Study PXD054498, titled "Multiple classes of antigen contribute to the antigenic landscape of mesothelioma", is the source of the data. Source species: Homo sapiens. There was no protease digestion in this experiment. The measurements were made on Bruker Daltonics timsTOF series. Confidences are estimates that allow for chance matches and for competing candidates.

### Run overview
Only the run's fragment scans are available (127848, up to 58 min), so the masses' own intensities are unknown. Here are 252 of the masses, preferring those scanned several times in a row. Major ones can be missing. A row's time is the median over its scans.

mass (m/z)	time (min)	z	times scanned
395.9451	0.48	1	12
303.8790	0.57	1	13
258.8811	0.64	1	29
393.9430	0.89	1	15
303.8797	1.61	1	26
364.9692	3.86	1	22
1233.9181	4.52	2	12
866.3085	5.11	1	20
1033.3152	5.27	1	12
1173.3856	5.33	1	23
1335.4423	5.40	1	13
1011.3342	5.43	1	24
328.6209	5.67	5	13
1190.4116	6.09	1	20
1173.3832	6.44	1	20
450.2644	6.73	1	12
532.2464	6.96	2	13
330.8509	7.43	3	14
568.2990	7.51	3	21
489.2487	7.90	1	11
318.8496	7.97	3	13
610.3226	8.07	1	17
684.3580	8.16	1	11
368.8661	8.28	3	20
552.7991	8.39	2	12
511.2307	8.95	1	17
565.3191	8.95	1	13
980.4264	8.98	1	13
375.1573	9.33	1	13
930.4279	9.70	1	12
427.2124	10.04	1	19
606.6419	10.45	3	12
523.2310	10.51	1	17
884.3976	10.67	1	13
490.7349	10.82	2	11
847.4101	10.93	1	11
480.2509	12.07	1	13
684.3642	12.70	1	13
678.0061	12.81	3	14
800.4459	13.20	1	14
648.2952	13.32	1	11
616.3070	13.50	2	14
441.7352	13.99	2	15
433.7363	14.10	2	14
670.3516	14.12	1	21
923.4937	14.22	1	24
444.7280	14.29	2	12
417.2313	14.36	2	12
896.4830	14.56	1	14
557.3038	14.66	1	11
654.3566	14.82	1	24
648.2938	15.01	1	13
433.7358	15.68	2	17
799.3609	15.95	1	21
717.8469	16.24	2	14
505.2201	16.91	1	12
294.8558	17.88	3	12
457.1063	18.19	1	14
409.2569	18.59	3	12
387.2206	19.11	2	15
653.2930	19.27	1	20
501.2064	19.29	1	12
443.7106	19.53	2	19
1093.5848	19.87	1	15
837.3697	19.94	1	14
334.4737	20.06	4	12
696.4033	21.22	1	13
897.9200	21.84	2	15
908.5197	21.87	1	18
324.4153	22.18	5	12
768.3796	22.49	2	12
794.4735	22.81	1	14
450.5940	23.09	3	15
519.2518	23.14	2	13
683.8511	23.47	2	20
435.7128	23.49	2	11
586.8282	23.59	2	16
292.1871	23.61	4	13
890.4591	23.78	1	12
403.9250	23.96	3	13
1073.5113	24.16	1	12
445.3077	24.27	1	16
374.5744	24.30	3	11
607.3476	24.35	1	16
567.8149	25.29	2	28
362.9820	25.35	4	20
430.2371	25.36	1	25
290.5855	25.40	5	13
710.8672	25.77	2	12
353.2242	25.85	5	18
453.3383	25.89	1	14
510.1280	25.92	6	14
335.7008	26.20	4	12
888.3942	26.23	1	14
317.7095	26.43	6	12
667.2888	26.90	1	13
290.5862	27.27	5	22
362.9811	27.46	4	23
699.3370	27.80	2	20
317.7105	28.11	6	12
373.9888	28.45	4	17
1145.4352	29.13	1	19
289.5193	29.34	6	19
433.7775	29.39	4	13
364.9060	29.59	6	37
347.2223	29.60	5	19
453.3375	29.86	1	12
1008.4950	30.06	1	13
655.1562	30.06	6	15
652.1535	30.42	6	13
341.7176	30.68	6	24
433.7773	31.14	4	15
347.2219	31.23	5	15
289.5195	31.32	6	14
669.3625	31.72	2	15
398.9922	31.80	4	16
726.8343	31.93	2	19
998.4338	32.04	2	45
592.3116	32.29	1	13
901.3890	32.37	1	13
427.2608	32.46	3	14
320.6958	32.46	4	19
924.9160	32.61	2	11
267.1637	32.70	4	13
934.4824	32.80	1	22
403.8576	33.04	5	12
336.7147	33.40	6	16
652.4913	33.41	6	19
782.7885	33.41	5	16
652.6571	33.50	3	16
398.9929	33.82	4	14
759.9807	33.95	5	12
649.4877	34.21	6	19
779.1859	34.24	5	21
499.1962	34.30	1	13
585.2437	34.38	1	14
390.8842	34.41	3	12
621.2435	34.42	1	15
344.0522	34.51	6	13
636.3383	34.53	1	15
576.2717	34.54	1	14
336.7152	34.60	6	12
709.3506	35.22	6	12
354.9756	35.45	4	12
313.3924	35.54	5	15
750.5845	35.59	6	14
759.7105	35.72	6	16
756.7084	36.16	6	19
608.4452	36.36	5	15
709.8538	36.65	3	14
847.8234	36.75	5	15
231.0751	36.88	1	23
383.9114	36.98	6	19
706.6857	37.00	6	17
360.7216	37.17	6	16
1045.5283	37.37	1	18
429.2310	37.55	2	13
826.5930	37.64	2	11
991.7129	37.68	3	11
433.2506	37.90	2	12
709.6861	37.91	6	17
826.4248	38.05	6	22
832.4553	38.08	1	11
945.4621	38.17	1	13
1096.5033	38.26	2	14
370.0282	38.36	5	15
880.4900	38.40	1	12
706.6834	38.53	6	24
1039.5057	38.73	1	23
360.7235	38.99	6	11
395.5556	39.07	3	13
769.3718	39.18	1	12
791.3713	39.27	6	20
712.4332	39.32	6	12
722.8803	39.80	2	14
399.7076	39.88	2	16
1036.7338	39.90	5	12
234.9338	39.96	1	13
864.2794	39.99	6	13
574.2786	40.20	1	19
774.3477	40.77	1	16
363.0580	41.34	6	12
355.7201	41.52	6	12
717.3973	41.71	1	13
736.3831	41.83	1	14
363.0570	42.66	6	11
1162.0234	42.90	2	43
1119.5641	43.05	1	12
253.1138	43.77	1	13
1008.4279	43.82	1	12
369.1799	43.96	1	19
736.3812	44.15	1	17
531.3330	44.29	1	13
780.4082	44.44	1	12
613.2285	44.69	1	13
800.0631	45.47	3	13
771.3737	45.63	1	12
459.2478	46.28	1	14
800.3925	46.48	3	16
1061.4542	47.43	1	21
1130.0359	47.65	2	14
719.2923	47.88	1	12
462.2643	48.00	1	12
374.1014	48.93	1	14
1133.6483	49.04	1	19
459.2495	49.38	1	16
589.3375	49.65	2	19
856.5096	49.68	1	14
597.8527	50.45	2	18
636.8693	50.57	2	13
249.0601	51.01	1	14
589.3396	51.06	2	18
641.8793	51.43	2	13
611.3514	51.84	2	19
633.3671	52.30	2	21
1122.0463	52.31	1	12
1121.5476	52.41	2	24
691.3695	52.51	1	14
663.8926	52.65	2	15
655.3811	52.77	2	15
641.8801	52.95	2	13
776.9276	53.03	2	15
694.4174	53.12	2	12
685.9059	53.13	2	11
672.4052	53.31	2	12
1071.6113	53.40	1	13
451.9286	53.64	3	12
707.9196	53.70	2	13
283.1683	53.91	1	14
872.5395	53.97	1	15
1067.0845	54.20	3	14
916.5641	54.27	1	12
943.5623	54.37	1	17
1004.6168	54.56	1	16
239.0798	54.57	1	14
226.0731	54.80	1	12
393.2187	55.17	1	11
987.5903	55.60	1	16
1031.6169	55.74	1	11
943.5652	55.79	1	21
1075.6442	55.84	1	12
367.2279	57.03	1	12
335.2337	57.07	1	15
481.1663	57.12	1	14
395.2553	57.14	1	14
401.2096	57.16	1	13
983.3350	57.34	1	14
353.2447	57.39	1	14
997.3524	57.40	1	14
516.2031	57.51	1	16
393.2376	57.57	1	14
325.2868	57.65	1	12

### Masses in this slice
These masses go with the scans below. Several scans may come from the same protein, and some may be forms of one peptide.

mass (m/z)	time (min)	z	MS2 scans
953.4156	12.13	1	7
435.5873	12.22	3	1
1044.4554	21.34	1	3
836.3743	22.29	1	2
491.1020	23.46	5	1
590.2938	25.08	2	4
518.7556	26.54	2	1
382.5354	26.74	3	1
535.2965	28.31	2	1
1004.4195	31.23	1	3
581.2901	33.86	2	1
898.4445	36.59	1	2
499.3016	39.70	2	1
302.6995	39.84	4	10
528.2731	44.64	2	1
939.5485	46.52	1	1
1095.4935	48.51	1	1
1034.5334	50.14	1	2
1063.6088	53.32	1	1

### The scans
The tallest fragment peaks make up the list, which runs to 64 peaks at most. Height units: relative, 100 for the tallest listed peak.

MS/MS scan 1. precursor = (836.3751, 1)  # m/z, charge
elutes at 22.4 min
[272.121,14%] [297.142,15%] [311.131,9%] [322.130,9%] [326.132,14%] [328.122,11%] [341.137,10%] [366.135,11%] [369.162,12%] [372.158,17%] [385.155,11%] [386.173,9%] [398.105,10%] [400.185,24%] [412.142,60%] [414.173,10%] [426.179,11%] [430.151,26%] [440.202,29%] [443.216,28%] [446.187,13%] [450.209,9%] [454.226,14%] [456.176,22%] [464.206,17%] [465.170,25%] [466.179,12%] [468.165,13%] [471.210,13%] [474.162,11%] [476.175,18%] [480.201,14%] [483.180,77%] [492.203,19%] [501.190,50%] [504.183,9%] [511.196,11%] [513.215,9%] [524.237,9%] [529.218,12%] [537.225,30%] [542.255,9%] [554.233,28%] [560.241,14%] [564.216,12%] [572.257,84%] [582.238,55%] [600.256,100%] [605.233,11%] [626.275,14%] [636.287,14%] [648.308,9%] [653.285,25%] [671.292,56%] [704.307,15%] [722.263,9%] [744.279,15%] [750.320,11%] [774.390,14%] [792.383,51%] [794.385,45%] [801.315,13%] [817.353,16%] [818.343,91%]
Peptide matches: {"AEGAGDVAF": "secure, 99%"}
Source protein: Melanotransferrin (MELTF, P08582)
What each peak is: 600.26 (b7); 572.26 (a7); 483.18 (b6-H2O); 671.29 (b8); 582.24 (b7-H2O); 501.19 (b6); 653.29 (b8-H2O); 636.29 (y7); 272.12 (int GDV); 311.13 (b4-H2O)

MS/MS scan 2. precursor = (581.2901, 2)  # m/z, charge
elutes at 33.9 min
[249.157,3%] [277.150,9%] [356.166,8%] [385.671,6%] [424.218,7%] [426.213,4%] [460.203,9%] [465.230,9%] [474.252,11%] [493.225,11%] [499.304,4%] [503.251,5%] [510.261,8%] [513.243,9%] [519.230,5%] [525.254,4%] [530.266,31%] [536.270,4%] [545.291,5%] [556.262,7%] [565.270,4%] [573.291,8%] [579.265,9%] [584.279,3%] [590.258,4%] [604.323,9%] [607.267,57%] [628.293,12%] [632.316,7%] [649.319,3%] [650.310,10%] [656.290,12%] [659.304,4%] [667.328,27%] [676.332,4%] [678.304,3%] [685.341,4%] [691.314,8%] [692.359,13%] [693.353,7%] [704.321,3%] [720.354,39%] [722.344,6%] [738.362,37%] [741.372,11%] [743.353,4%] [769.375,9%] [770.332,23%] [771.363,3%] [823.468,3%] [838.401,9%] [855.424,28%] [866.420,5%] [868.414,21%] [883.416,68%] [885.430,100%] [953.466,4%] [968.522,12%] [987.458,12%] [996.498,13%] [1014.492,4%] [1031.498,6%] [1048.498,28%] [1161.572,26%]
Peptide matches: {"LYFAHHNLF": "secure, 98%"}
Source protein: Toll-like receptor 1 (TLR1, Q15399) (or a close relative)
What each peak is: 885.43 (y7); 883.42 (b7); 738.36 (y6); 530.27 (y4); 855.42 (a7); 1048.50 (y8); 667.33 (y5); 1161.57 (precursor); 868.41 (y7-NH3); 996.50 (b8); 493.23 (int FAHH); 741.37 (a6); 650.31 (y5-NH3); 604.32 (a5); 277.15 (b2); 769.38 (b6); 513.24 (y4-NH3); 460.20 (int AHHN); 356.17 (int FAH); 424.22 (b3); 632.32 (b5); 519.23 (int YFAH); 249.16 (a2)

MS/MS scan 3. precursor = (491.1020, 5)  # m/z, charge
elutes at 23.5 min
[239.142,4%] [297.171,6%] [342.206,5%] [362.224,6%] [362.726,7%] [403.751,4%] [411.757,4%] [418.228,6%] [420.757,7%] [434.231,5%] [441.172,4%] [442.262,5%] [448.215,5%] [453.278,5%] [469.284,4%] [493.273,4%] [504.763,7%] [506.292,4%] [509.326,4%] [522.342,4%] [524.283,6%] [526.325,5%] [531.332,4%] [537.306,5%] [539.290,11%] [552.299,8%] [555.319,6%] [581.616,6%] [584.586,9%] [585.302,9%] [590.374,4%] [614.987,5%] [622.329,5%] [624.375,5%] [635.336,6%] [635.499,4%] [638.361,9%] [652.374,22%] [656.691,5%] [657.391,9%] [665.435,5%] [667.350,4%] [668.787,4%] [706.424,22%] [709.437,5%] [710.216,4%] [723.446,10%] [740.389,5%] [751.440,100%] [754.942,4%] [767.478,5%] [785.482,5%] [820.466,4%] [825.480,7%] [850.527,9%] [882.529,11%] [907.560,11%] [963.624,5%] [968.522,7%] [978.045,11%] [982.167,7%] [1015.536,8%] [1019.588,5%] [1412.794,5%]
Peptide matches: unassigned
Part of the spectrum fits: VPQKANLVL, 2+, precursor 491.30. Ions: 453.28 (b4); 638.36 (b6); 751.44 (b7); 785.48 (y7); 882.53 (y8)

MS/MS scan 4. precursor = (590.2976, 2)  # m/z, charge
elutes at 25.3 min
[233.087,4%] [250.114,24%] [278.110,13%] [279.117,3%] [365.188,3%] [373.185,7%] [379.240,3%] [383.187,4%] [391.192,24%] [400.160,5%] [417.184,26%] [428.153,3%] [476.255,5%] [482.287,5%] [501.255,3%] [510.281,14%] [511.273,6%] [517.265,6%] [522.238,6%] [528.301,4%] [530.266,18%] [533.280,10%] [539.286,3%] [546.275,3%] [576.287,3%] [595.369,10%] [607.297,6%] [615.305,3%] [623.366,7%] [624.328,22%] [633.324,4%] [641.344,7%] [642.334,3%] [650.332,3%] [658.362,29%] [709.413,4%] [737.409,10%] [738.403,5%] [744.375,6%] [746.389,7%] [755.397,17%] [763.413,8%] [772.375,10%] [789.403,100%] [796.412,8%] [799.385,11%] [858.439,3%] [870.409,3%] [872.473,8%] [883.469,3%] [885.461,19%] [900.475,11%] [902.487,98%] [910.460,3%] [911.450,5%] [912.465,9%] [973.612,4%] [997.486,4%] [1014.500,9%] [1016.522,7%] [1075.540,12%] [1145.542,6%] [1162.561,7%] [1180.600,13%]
Peptide matches: {"NYIMKIHNF": "secure, 99%"}
Source protein: Activity-dependent neuroprotector homeobox protein (ADNP, Q9H2P0)
What each peak is: 789.40 (y6); 902.49 (y7); 658.36 (y5); 417.18 (y3); 250.11 (a2); 391.19 (b3); 885.46 (y7-NH3); 530.27 (y4); 510.28 (int MKIH); 278.11 (b2); 900.48 (b7); 772.38 (y6-NH3); 533.28 (y8^2); 1014.50 (b8); 872.47 (a7); 763.41 (b6); 373.19 (b3-H2O); 641.34 (y5-NH3); 746.39 (b6-NH3); 522.24 (b4); 400.16 (y3-NH3); 997.49 (b8-NH3); 365.19 (int IHN); 279.12 (b2 isotope); 379.24 (int KIH); 650.33 (b5)

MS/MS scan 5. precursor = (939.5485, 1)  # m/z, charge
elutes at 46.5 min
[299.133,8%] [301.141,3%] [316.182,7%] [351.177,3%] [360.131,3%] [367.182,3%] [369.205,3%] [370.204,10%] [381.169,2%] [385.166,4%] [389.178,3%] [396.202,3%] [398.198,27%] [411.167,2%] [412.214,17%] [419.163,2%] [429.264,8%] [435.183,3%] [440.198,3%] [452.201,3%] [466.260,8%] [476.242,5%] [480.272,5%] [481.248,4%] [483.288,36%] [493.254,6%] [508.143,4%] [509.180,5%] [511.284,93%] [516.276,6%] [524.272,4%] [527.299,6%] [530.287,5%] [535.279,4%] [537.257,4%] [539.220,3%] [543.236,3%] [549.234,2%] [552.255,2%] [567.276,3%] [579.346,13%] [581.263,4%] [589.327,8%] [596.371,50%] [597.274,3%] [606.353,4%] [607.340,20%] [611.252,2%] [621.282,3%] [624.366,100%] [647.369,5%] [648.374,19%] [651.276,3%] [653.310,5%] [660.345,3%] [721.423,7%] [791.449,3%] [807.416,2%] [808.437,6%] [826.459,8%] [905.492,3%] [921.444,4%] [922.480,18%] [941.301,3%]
Peptide matches: {"LPSNVLPSL": "probable, 90%", "LPNVSLPSI": "outside chance, 5%"}
More than one sequence is compatible with the scan.
Source protein: Deoxyribonuclease-1-like 1 (DNASE1L1, P49184)
What each peak is, taking the likeliest candidate: 624.37 (b6); 511.28 (b5); 596.37 (a6); 483.29 (a5); 398.20 (int PSNV); 607.34 (b6-NH3); 412.21 (b4); 299.13 (int PSN); 429.26 (y4); 826.46 (y8); 721.42 (b7); 316.18 (y3); 808.44 (b8); 606.35 (b6-H2O)

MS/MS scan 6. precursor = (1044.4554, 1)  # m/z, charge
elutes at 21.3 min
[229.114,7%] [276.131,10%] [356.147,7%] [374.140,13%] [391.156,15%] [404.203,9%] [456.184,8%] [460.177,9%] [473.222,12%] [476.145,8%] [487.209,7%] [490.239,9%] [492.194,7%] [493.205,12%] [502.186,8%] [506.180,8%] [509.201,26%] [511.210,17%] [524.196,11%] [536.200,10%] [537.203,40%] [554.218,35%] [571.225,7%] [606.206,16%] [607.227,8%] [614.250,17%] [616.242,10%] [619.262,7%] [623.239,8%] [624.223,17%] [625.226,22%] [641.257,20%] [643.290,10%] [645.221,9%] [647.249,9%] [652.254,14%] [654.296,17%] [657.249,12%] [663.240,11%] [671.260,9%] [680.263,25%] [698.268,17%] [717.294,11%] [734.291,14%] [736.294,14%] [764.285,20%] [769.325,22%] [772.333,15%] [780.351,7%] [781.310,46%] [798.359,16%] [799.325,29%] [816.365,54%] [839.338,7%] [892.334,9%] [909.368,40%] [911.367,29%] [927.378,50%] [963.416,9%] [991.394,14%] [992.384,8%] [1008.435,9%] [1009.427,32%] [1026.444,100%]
Peptide matches: {"QFDYSGTQV": "secure, 99%"}
Source protein: Pumilio homolog 1 (PUM1, Q14671)
What each peak is: 1026.44 (precursor-H2O); 927.38 (b8); 781.31 (b7-H2O); 909.37 (b8-H2O); 537.20 (b4-NH3); 554.22 (b4); 799.33 (b7); 680.26 (b6-H2O); 769.33 (y7); 641.26 (b5); 624.22 (b5-NH3); 698.27 (b6); 654.30 (y6); 391.16 (b3); 473.22 (y5-H2O); 276.13 (b2); 536.20 (b4-H2O); 404.20 (y4); 623.24 (b5-H2O)

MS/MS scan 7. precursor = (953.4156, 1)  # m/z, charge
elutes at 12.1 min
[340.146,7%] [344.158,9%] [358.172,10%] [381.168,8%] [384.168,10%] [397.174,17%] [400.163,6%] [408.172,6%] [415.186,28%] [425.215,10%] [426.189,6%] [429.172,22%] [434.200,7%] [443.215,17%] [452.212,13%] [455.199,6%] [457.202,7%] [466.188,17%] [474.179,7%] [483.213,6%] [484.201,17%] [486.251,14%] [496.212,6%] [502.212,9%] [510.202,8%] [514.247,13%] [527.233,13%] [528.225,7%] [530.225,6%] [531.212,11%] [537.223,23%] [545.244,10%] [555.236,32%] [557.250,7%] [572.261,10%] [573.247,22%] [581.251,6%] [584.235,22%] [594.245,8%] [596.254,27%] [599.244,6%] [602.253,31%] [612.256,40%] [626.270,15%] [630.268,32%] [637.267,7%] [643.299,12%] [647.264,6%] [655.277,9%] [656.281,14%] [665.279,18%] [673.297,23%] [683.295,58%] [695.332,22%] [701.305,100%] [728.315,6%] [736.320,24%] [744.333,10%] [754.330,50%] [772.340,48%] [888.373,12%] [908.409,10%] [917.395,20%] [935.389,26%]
Peptide matches: {"EEVGSAGAAY": "secure, 99%"}
Source protein: Germinal-center associated nuclear protein (MCM3AP, O60318)
What each peak is: 701.31 (b8); 683.30 (b8-H2O); 754.33 (b9-H2O); 772.34 (b9); 612.26 (b7-H2O); 555.24 (b6-H2O); 630.27 (b7); 415.19 (b4); 596.25 (y7); 935.39 (precursor-H2O); 573.25 (b6); 695.33 (y8); 484.20 (b5-H2O); 452.21 (y5); 502.21 (b5); 381.17 (y4)

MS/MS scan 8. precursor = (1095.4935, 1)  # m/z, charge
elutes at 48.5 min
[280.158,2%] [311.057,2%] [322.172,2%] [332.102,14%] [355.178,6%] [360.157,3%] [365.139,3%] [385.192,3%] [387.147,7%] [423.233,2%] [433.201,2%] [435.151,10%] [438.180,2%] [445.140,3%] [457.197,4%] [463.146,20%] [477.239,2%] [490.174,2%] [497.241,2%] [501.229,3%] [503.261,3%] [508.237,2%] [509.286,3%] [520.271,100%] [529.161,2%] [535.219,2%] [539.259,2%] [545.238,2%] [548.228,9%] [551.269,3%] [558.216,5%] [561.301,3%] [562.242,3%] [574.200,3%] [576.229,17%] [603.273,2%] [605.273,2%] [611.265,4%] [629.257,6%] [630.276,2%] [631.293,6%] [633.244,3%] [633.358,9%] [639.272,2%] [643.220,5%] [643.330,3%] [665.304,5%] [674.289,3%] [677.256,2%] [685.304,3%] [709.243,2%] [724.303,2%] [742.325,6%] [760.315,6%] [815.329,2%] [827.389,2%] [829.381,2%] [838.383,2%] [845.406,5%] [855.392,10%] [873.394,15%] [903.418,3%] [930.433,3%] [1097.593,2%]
Peptide matches: {"SEDMIPTVGF": "secure, 99%"}
Source protein: ADP-ribosylation factor-like protein 8B (ARL8B, Q9NVJ2)
What each peak is: 520.27 (y5); 463.15 (b4); 576.23 (b5); 873.39 (b8); 332.10 (b3); 855.39 (b8-H2O); 435.15 (a4); 548.23 (a5); 633.36 (y6); 558.22 (b5-H2O); 845.41 (a8); 930.43 (b9); 360.16 (int DMI); 322.17 (y3)

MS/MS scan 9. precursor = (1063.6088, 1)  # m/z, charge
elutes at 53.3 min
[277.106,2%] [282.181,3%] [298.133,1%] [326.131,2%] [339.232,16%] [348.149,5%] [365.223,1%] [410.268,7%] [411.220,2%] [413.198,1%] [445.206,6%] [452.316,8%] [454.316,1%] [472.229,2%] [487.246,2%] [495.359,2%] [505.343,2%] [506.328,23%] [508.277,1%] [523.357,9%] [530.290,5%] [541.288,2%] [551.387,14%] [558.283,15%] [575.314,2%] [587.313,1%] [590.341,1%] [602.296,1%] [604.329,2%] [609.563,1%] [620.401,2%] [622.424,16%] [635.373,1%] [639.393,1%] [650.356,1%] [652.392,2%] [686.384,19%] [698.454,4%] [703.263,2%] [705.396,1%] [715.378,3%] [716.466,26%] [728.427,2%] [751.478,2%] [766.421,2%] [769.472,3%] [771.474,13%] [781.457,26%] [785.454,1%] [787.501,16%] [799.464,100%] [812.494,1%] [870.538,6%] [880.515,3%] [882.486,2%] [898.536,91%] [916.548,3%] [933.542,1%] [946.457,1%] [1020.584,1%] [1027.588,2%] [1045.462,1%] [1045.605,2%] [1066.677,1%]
Peptide matches: {"FEAPIKLVF": "secure, 99%"}
Source protein: Signal peptide peptidase (HM13, Q8TCT9)
What each peak is: 799.46 (b7); 898.54 (b8); 716.47 (y6); 781.46 (b7-H2O); 506.33 (y4); 686.38 (b6); 787.50 (y7); 339.23 (int PIK); 558.28 (b5); 551.39 (int PIKLV); 771.47 (a7); 452.32 (int PIKL); 410.27 (int APIK); 870.54 (a8); 445.21 (b4); 530.29 (a5); 348.15 (b3); 880.52 (b8-H2O); 916.55 (y8); 282.18 (int API); 411.22 (int EAPI); 1045.61 (precursor-H2O); 298.13 (int EAP)

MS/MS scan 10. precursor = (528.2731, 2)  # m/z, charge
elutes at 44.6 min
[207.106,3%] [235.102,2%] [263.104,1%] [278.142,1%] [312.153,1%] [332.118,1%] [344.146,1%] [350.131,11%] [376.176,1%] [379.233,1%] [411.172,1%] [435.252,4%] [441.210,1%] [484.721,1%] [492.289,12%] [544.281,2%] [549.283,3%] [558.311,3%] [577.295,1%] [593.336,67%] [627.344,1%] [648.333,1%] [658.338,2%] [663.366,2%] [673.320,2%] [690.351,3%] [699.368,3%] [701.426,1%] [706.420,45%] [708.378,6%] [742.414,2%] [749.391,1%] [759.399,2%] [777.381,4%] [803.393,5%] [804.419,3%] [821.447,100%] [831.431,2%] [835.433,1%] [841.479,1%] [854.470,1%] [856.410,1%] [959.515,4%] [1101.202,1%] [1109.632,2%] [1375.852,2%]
Peptide matches: {"SFDITGRFL": "secure, 99%"}
Source protein: Transducin beta-like protein 2 (TBL2, Q9Y4P3)
What each peak is: 821.45 (y7); 593.34 (y5); 706.42 (y6); 492.29 (y4); 350.13 (b3); 777.38 (b7); 804.42 (y7-NH3); 235.10 (b2); 263.10 (int FD); 332.12 (b3-H2O); 749.39 (a7)

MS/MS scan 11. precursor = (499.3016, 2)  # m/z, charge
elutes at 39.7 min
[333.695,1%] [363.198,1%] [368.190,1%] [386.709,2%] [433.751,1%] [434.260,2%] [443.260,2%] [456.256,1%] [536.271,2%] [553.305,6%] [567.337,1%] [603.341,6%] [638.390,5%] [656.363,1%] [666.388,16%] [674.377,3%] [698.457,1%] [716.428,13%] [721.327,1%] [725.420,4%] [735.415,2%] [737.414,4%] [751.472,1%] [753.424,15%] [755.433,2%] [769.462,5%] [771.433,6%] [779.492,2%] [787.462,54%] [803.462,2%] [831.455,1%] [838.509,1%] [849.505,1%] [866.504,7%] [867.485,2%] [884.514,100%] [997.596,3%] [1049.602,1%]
Peptide matches: {"IPALRDISI": "probable, 95%"}
Source protein: Phosphatidylinositol N-acetylglucosaminyltransferase subunit P (PIGP, P57054)
What each peak is: 884.51 (y8); 787.46 (y7); 666.39 (b6); 716.43 (y6); 866.50 (b8); 603.34 (y5); 553.31 (int PALRD); 638.39 (a6); 997.60 (precursor); 867.49 (y8-NH3); 333.70 (b6^2); 456.26 (int ALRD); 838.51 (a8); 433.75 (b8^2)

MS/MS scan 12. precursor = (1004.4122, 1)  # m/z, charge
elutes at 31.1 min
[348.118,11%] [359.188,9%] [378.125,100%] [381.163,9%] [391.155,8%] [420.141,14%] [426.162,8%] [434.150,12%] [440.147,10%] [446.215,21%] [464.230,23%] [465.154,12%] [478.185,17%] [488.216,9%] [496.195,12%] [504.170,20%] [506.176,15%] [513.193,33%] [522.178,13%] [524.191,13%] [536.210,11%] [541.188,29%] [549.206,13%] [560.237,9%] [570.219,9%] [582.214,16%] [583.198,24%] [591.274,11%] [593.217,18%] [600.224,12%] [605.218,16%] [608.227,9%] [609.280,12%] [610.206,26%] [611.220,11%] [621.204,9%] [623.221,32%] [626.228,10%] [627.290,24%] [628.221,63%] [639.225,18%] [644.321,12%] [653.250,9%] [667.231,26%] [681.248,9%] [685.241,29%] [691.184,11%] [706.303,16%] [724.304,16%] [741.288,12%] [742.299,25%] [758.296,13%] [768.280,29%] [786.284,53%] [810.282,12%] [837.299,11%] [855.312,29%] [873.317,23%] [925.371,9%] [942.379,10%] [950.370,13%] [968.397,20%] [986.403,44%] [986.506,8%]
Peptide matches: {"DFDYSGTSL": "secure, 99%"}
Source protein: Toll-like receptor 1 (TLR1, Q15399)
What each peak is: 378.13 (b3); 628.22 (b5); 786.28 (b7); 986.40 (precursor-H2O); 513.19 (a4); 855.31 (b8-H2O); 685.24 (b6); 768.28 (b7-H2O); 541.19 (b4); 610.21 (b5-H2O); 667.23 (b6-H2O); 627.29 (y6); 873.32 (b8); 464.23 (y5); 446.22 (y5-H2O); 724.30 (y7-H2O); 758.30 (a7); 609.28 (y6-H2O); 600.22 (a5); 611.22 (b5-H2O isotope); 359.19 (y4-H2O); 426.16 (int FDY)

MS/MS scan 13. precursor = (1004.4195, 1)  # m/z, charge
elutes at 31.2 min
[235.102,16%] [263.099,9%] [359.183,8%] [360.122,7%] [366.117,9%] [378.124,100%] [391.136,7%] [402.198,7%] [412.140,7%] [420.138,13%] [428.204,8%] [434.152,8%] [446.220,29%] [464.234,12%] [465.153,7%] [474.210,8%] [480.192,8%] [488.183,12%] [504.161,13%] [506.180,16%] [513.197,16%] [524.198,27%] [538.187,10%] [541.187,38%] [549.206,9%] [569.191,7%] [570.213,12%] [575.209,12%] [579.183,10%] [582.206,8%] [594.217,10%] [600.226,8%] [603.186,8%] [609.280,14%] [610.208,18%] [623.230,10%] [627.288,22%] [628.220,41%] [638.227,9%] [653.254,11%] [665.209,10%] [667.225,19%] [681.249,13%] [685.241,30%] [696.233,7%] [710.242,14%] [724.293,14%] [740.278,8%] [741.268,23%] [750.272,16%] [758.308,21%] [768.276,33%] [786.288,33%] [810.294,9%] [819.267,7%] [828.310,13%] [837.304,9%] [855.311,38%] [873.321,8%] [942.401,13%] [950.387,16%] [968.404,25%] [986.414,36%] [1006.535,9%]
The same precursor as scan 12 and at about the same time. Recurring here: that scan's b3, b4, b5, b6, b7, b8, y5 and y6.
Peptide matches: {"DFDYSGTSL": "secure, 99%"}
Source protein: Toll-like receptor 1 (TLR1, Q15399)
What each peak is: 378.12 (b3); 628.22 (b5); 855.31 (b8-H2O); 541.19 (b4); 986.41 (precursor-H2O); 768.28 (b7-H2O); 786.29 (b7); 685.24 (b6); 446.22 (y5-H2O); 627.29 (y6); 667.23 (b6-H2O); 610.21 (b5-H2O); 513.20 (a4); 235.10 (a2); 609.28 (y6-H2O); 464.23 (y5); 263.10 (b2); 873.32 (b8); 359.18 (y4-H2O); 600.23 (a5)

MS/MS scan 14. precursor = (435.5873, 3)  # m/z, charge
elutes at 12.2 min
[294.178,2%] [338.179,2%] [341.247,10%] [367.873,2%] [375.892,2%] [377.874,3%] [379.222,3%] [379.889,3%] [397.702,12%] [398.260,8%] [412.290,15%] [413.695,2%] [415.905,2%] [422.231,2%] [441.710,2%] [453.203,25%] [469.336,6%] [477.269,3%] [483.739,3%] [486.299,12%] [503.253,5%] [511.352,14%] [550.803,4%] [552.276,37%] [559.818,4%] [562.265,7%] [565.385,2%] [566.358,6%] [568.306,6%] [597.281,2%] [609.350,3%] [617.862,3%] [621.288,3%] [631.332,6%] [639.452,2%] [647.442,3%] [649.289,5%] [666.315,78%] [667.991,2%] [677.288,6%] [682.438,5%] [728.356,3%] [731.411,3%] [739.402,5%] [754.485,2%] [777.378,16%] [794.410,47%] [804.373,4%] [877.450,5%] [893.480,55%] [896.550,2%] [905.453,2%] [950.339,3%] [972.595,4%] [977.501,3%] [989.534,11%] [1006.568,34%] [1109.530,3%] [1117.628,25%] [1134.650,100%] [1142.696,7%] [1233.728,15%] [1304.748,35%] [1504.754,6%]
Peptide matches: {"AVKIVKNVDRY": "secure, 99%"}
Source protein: Dual specificity protein kinase CLK1 (CLK1, P49759)
What each peak is: 1134.65 (y9); 666.32 (y5); 893.48 (y7); 794.41 (y6); 552.28 (y4); 1304.75 (precursor); 1006.57 (y8); 1117.63 (y9-NH3); 453.20 (y3); 777.38 (y6-NH3); 412.29 (b4); 1233.73 (y10); 511.35 (b5); 397.70 (y6^2); 989.53 (y8-NH3); 341.25 (int VKI); 649.29 (y5-NH3); 639.45 (b6); 338.18 (y2)

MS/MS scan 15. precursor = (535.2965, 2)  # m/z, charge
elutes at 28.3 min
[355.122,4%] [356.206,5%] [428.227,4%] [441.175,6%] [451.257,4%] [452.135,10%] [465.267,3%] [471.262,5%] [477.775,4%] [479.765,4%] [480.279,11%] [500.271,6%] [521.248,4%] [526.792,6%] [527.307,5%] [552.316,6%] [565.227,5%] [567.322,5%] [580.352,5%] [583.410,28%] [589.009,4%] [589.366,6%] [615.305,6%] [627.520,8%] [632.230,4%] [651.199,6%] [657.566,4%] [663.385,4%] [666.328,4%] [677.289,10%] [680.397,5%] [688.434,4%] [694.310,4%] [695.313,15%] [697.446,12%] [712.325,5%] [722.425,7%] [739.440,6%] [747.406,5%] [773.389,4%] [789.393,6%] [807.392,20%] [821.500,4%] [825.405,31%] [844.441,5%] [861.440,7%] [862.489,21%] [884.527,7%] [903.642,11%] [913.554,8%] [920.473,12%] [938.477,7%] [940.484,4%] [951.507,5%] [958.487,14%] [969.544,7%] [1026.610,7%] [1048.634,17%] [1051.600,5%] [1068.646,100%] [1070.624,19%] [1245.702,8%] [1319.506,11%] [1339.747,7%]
Peptide matches: {"EENNPKLLL": "secure, 99%"}
Source protein: Nuclear speckle splicing regulatory protein 1 (NSRP1, Q9H0G5)
What each peak is: 825.41 (b7); 583.41 (y5); 807.39 (b7-H2O); 695.31 (b6-NH3); 697.45 (y6); 920.47 (b8-H2O); 938.48 (b8); 526.79 (precursor-NH3^2); 712.33 (b6); 694.31 (b6-H2O); 355.12 (b3-H2O)

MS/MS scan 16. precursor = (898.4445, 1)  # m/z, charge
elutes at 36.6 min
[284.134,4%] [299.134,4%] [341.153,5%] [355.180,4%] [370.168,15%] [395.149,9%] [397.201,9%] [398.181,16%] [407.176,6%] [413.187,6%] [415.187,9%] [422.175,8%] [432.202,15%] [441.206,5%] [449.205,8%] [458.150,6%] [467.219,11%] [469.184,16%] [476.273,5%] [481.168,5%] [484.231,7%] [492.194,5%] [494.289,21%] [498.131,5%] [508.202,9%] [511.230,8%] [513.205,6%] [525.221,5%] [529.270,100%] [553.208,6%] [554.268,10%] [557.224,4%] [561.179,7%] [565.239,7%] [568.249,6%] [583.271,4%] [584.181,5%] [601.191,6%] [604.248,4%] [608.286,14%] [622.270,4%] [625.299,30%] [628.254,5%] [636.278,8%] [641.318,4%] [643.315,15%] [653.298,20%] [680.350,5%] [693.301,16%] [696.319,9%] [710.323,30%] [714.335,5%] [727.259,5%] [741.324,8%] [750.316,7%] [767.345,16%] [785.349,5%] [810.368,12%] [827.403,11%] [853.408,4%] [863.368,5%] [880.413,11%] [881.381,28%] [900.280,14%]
Peptide matches: {"APSNPWGGL": "secure, 99%"}
Source protein: Cytoplasmic polyadenylation element-binding protein 3 (CPEB3, Q8NE35)
What each peak is: 529.27 (y5); 710.32 (b7); 625.30 (a6); 653.30 (b6); 693.30 (b7-NH3); 767.35 (b8); 398.18 (int NPW); 370.17 (b4); 643.32 (y6); 810.37 (y8-NH3); 880.41 (precursor-H2O); 827.40 (y8); 467.22 (b5); 449.21 (b5-H2O); 636.28 (b6-NH3); 750.32 (b8-NH3); 341.15 (int PWG); 284.13 (int PW); 299.13 (int PSN)

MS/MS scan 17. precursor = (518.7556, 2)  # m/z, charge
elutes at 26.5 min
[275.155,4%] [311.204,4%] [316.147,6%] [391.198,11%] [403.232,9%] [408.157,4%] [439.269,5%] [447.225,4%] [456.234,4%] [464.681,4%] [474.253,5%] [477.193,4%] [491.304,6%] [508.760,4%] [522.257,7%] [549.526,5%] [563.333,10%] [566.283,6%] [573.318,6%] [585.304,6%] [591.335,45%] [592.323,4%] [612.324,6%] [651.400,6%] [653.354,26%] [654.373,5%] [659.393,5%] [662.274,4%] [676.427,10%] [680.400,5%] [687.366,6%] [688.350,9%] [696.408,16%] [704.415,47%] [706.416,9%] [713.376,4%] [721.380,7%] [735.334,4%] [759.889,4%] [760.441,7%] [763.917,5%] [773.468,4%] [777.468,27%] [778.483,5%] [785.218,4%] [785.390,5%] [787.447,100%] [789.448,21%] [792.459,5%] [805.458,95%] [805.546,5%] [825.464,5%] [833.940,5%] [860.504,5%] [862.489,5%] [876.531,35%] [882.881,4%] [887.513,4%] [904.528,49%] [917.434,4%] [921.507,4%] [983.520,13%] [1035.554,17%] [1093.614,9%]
Peptide matches: not identified

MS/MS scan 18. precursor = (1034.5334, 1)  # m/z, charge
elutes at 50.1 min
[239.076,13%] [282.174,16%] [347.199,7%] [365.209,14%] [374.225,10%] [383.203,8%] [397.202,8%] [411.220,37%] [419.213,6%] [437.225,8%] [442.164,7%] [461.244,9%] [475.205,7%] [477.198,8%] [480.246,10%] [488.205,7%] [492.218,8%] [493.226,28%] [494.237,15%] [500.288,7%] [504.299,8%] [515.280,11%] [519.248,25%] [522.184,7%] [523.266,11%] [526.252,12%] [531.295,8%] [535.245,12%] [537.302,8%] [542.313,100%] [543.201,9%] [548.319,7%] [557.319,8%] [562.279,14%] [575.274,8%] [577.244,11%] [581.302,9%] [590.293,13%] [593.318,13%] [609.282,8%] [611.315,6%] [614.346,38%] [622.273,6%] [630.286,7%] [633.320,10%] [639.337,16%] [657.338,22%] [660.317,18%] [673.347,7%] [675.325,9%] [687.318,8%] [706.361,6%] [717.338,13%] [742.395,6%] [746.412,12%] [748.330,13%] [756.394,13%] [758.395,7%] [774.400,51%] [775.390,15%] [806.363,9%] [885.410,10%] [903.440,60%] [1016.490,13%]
Peptide matches: {"TYLDPALEL": "secure, 99%"}
Source protein: V-type proton ATPase subunit S1 (ATP6AP1, Q15904)
What each peak is: 542.31 (y5); 903.44 (b8); 774.40 (b7); 411.22 (int PALE); 493.23 (b4); 657.34 (y6); 639.34 (y6-H2O); 282.17 (int PAL); 494.24 (b4 isotope); 775.39 (b7 isotope); 756.39 (b7-H2O); 746.41 (a7); 374.23 (y3); 397.20 (int LDPA)

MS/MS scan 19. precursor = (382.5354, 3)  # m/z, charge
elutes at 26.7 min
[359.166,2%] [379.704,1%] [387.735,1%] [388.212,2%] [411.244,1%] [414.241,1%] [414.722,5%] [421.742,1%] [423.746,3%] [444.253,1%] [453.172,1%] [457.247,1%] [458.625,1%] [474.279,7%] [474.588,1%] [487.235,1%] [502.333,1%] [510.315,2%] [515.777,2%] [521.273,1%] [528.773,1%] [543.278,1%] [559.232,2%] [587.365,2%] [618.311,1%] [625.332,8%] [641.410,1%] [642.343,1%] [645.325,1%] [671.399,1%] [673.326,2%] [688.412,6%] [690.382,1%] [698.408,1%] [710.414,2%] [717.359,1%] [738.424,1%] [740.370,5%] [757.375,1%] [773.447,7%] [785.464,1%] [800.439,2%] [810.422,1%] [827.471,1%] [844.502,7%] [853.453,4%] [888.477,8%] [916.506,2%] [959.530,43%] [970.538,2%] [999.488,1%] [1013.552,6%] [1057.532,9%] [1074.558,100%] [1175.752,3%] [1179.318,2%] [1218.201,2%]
Peptide matches: {"ADDRTIRIW": "secure, 99%"}
Source protein: Transducin beta-like protein 2 (TBL2, Q9Y4P3)
What each peak is: 1074.56 (y8); 959.53 (y7); 1057.53 (y8-NH3); 474.28 (y3); 844.50 (y6); 688.41 (y5); 414.72 (b7^2); 559.23 (b5); 587.37 (y4); 827.47 (y6-NH3); 528.77 (y8-H2O^2); 671.40 (y5-NH3); 810.42 (b7-H2O); 414.24 (y6-NH3^2); 457.25 (y3-NH3)

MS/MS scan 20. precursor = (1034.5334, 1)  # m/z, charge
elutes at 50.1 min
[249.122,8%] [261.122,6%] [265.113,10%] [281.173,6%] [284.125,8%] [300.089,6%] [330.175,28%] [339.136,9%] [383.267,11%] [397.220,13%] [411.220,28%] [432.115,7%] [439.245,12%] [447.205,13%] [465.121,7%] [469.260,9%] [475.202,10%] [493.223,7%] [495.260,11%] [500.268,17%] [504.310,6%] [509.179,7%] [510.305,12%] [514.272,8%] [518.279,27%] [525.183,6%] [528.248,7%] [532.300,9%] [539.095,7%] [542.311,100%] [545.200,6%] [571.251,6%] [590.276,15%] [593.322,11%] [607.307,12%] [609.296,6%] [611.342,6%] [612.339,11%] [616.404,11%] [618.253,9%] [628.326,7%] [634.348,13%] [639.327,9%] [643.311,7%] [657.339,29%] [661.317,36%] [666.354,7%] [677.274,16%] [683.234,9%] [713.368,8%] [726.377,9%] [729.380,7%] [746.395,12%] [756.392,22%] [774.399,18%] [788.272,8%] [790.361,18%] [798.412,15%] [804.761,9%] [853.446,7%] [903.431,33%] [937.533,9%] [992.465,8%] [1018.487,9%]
The same precursor as scan 18 and at about the same time. Shared peaks include that scan's b4, b7, b8, y5 and y6.
Peptide matches: {"TYLDPALEL": "secure, 99%"}
Source protein: V-type proton ATPase subunit S1 (ATP6AP1, Q15904)
What each peak is: 542.31 (y5); 661.32 (b6); 903.43 (b8); 657.34 (y6); 411.22 (int PALE); 756.39 (b7-H2O); 774.40 (b7); 590.28 (b5); 746.40 (a7); 265.11 (b2); 475.20 (b4-H2O); 639.33 (y6-H2O); 284.13 (int DPA); 643.31 (b6-H2O); 493.22 (b4)

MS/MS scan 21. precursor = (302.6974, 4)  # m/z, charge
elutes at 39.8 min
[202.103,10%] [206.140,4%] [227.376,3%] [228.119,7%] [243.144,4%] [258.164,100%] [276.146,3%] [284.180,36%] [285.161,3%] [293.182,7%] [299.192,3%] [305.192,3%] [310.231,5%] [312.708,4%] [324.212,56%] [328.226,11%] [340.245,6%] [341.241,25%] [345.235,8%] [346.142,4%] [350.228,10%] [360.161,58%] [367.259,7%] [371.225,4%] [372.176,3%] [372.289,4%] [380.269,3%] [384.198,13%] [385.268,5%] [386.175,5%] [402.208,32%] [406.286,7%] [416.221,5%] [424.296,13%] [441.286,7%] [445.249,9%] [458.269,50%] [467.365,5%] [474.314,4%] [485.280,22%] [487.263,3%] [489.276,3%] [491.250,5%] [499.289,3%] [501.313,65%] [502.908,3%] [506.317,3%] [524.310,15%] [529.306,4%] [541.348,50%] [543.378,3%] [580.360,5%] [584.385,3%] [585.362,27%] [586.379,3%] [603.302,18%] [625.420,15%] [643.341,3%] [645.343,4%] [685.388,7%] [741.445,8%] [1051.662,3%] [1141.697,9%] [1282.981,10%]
Peptide matches: no reliable match

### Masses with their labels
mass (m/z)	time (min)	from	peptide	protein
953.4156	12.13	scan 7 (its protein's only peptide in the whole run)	EEVGSAGAAY	MCM3AP (rests on one peptide)
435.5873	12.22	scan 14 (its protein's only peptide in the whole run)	AVKIVKNVDRY	CLK1 (rests on one peptide)
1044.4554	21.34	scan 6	QFDYSGTQV	PUM1
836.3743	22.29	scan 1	AEGAGDVAF	MELTF
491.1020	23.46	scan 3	unassigned	-
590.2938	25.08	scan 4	NYIMKIHNF	ADNP
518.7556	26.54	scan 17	unassigned	-
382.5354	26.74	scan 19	ADDRTIRIW	TBL2
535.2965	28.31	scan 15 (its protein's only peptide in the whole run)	EENNPKLLL	NSRP1 (rests on one peptide)
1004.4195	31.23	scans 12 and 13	DFDYSGTSL	TLR1
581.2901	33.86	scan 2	LYFAHHNLF	TLR1 (or a close relative)
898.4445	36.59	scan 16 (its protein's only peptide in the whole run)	APSNPWGGL	CPEB3 (rests on one peptide)
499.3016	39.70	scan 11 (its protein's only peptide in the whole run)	IPALRDISI	PIGP (rests on one peptide)
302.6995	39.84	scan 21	unassigned	-
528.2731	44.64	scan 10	SFDITGRFL	TBL2
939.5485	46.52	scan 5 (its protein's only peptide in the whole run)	LPSNVLPSL	DNASE1L1 (rests on one peptide)
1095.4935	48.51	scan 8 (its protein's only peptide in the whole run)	SEDMIPTVGF	ARL8B (rests on one peptide)
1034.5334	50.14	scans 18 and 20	TYLDPALEL	ATP6AP1
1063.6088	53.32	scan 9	FEAPIKLVF	HM13

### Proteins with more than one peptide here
- Scans 2, 12 and 13: 2 peptides of Toll-like receptor 1 (TLR1, Q15399). These scans cover residues 291-299 and 711-719 of its 786 residues. 1 of the peptides could also come from a close relative.
- Scans 10 and 19: 2 peptides of Transducin beta-like protein 2 (TBL2, Q9Y4P3). These scans cover residues 109-117 and 380-388 of its 447 residues.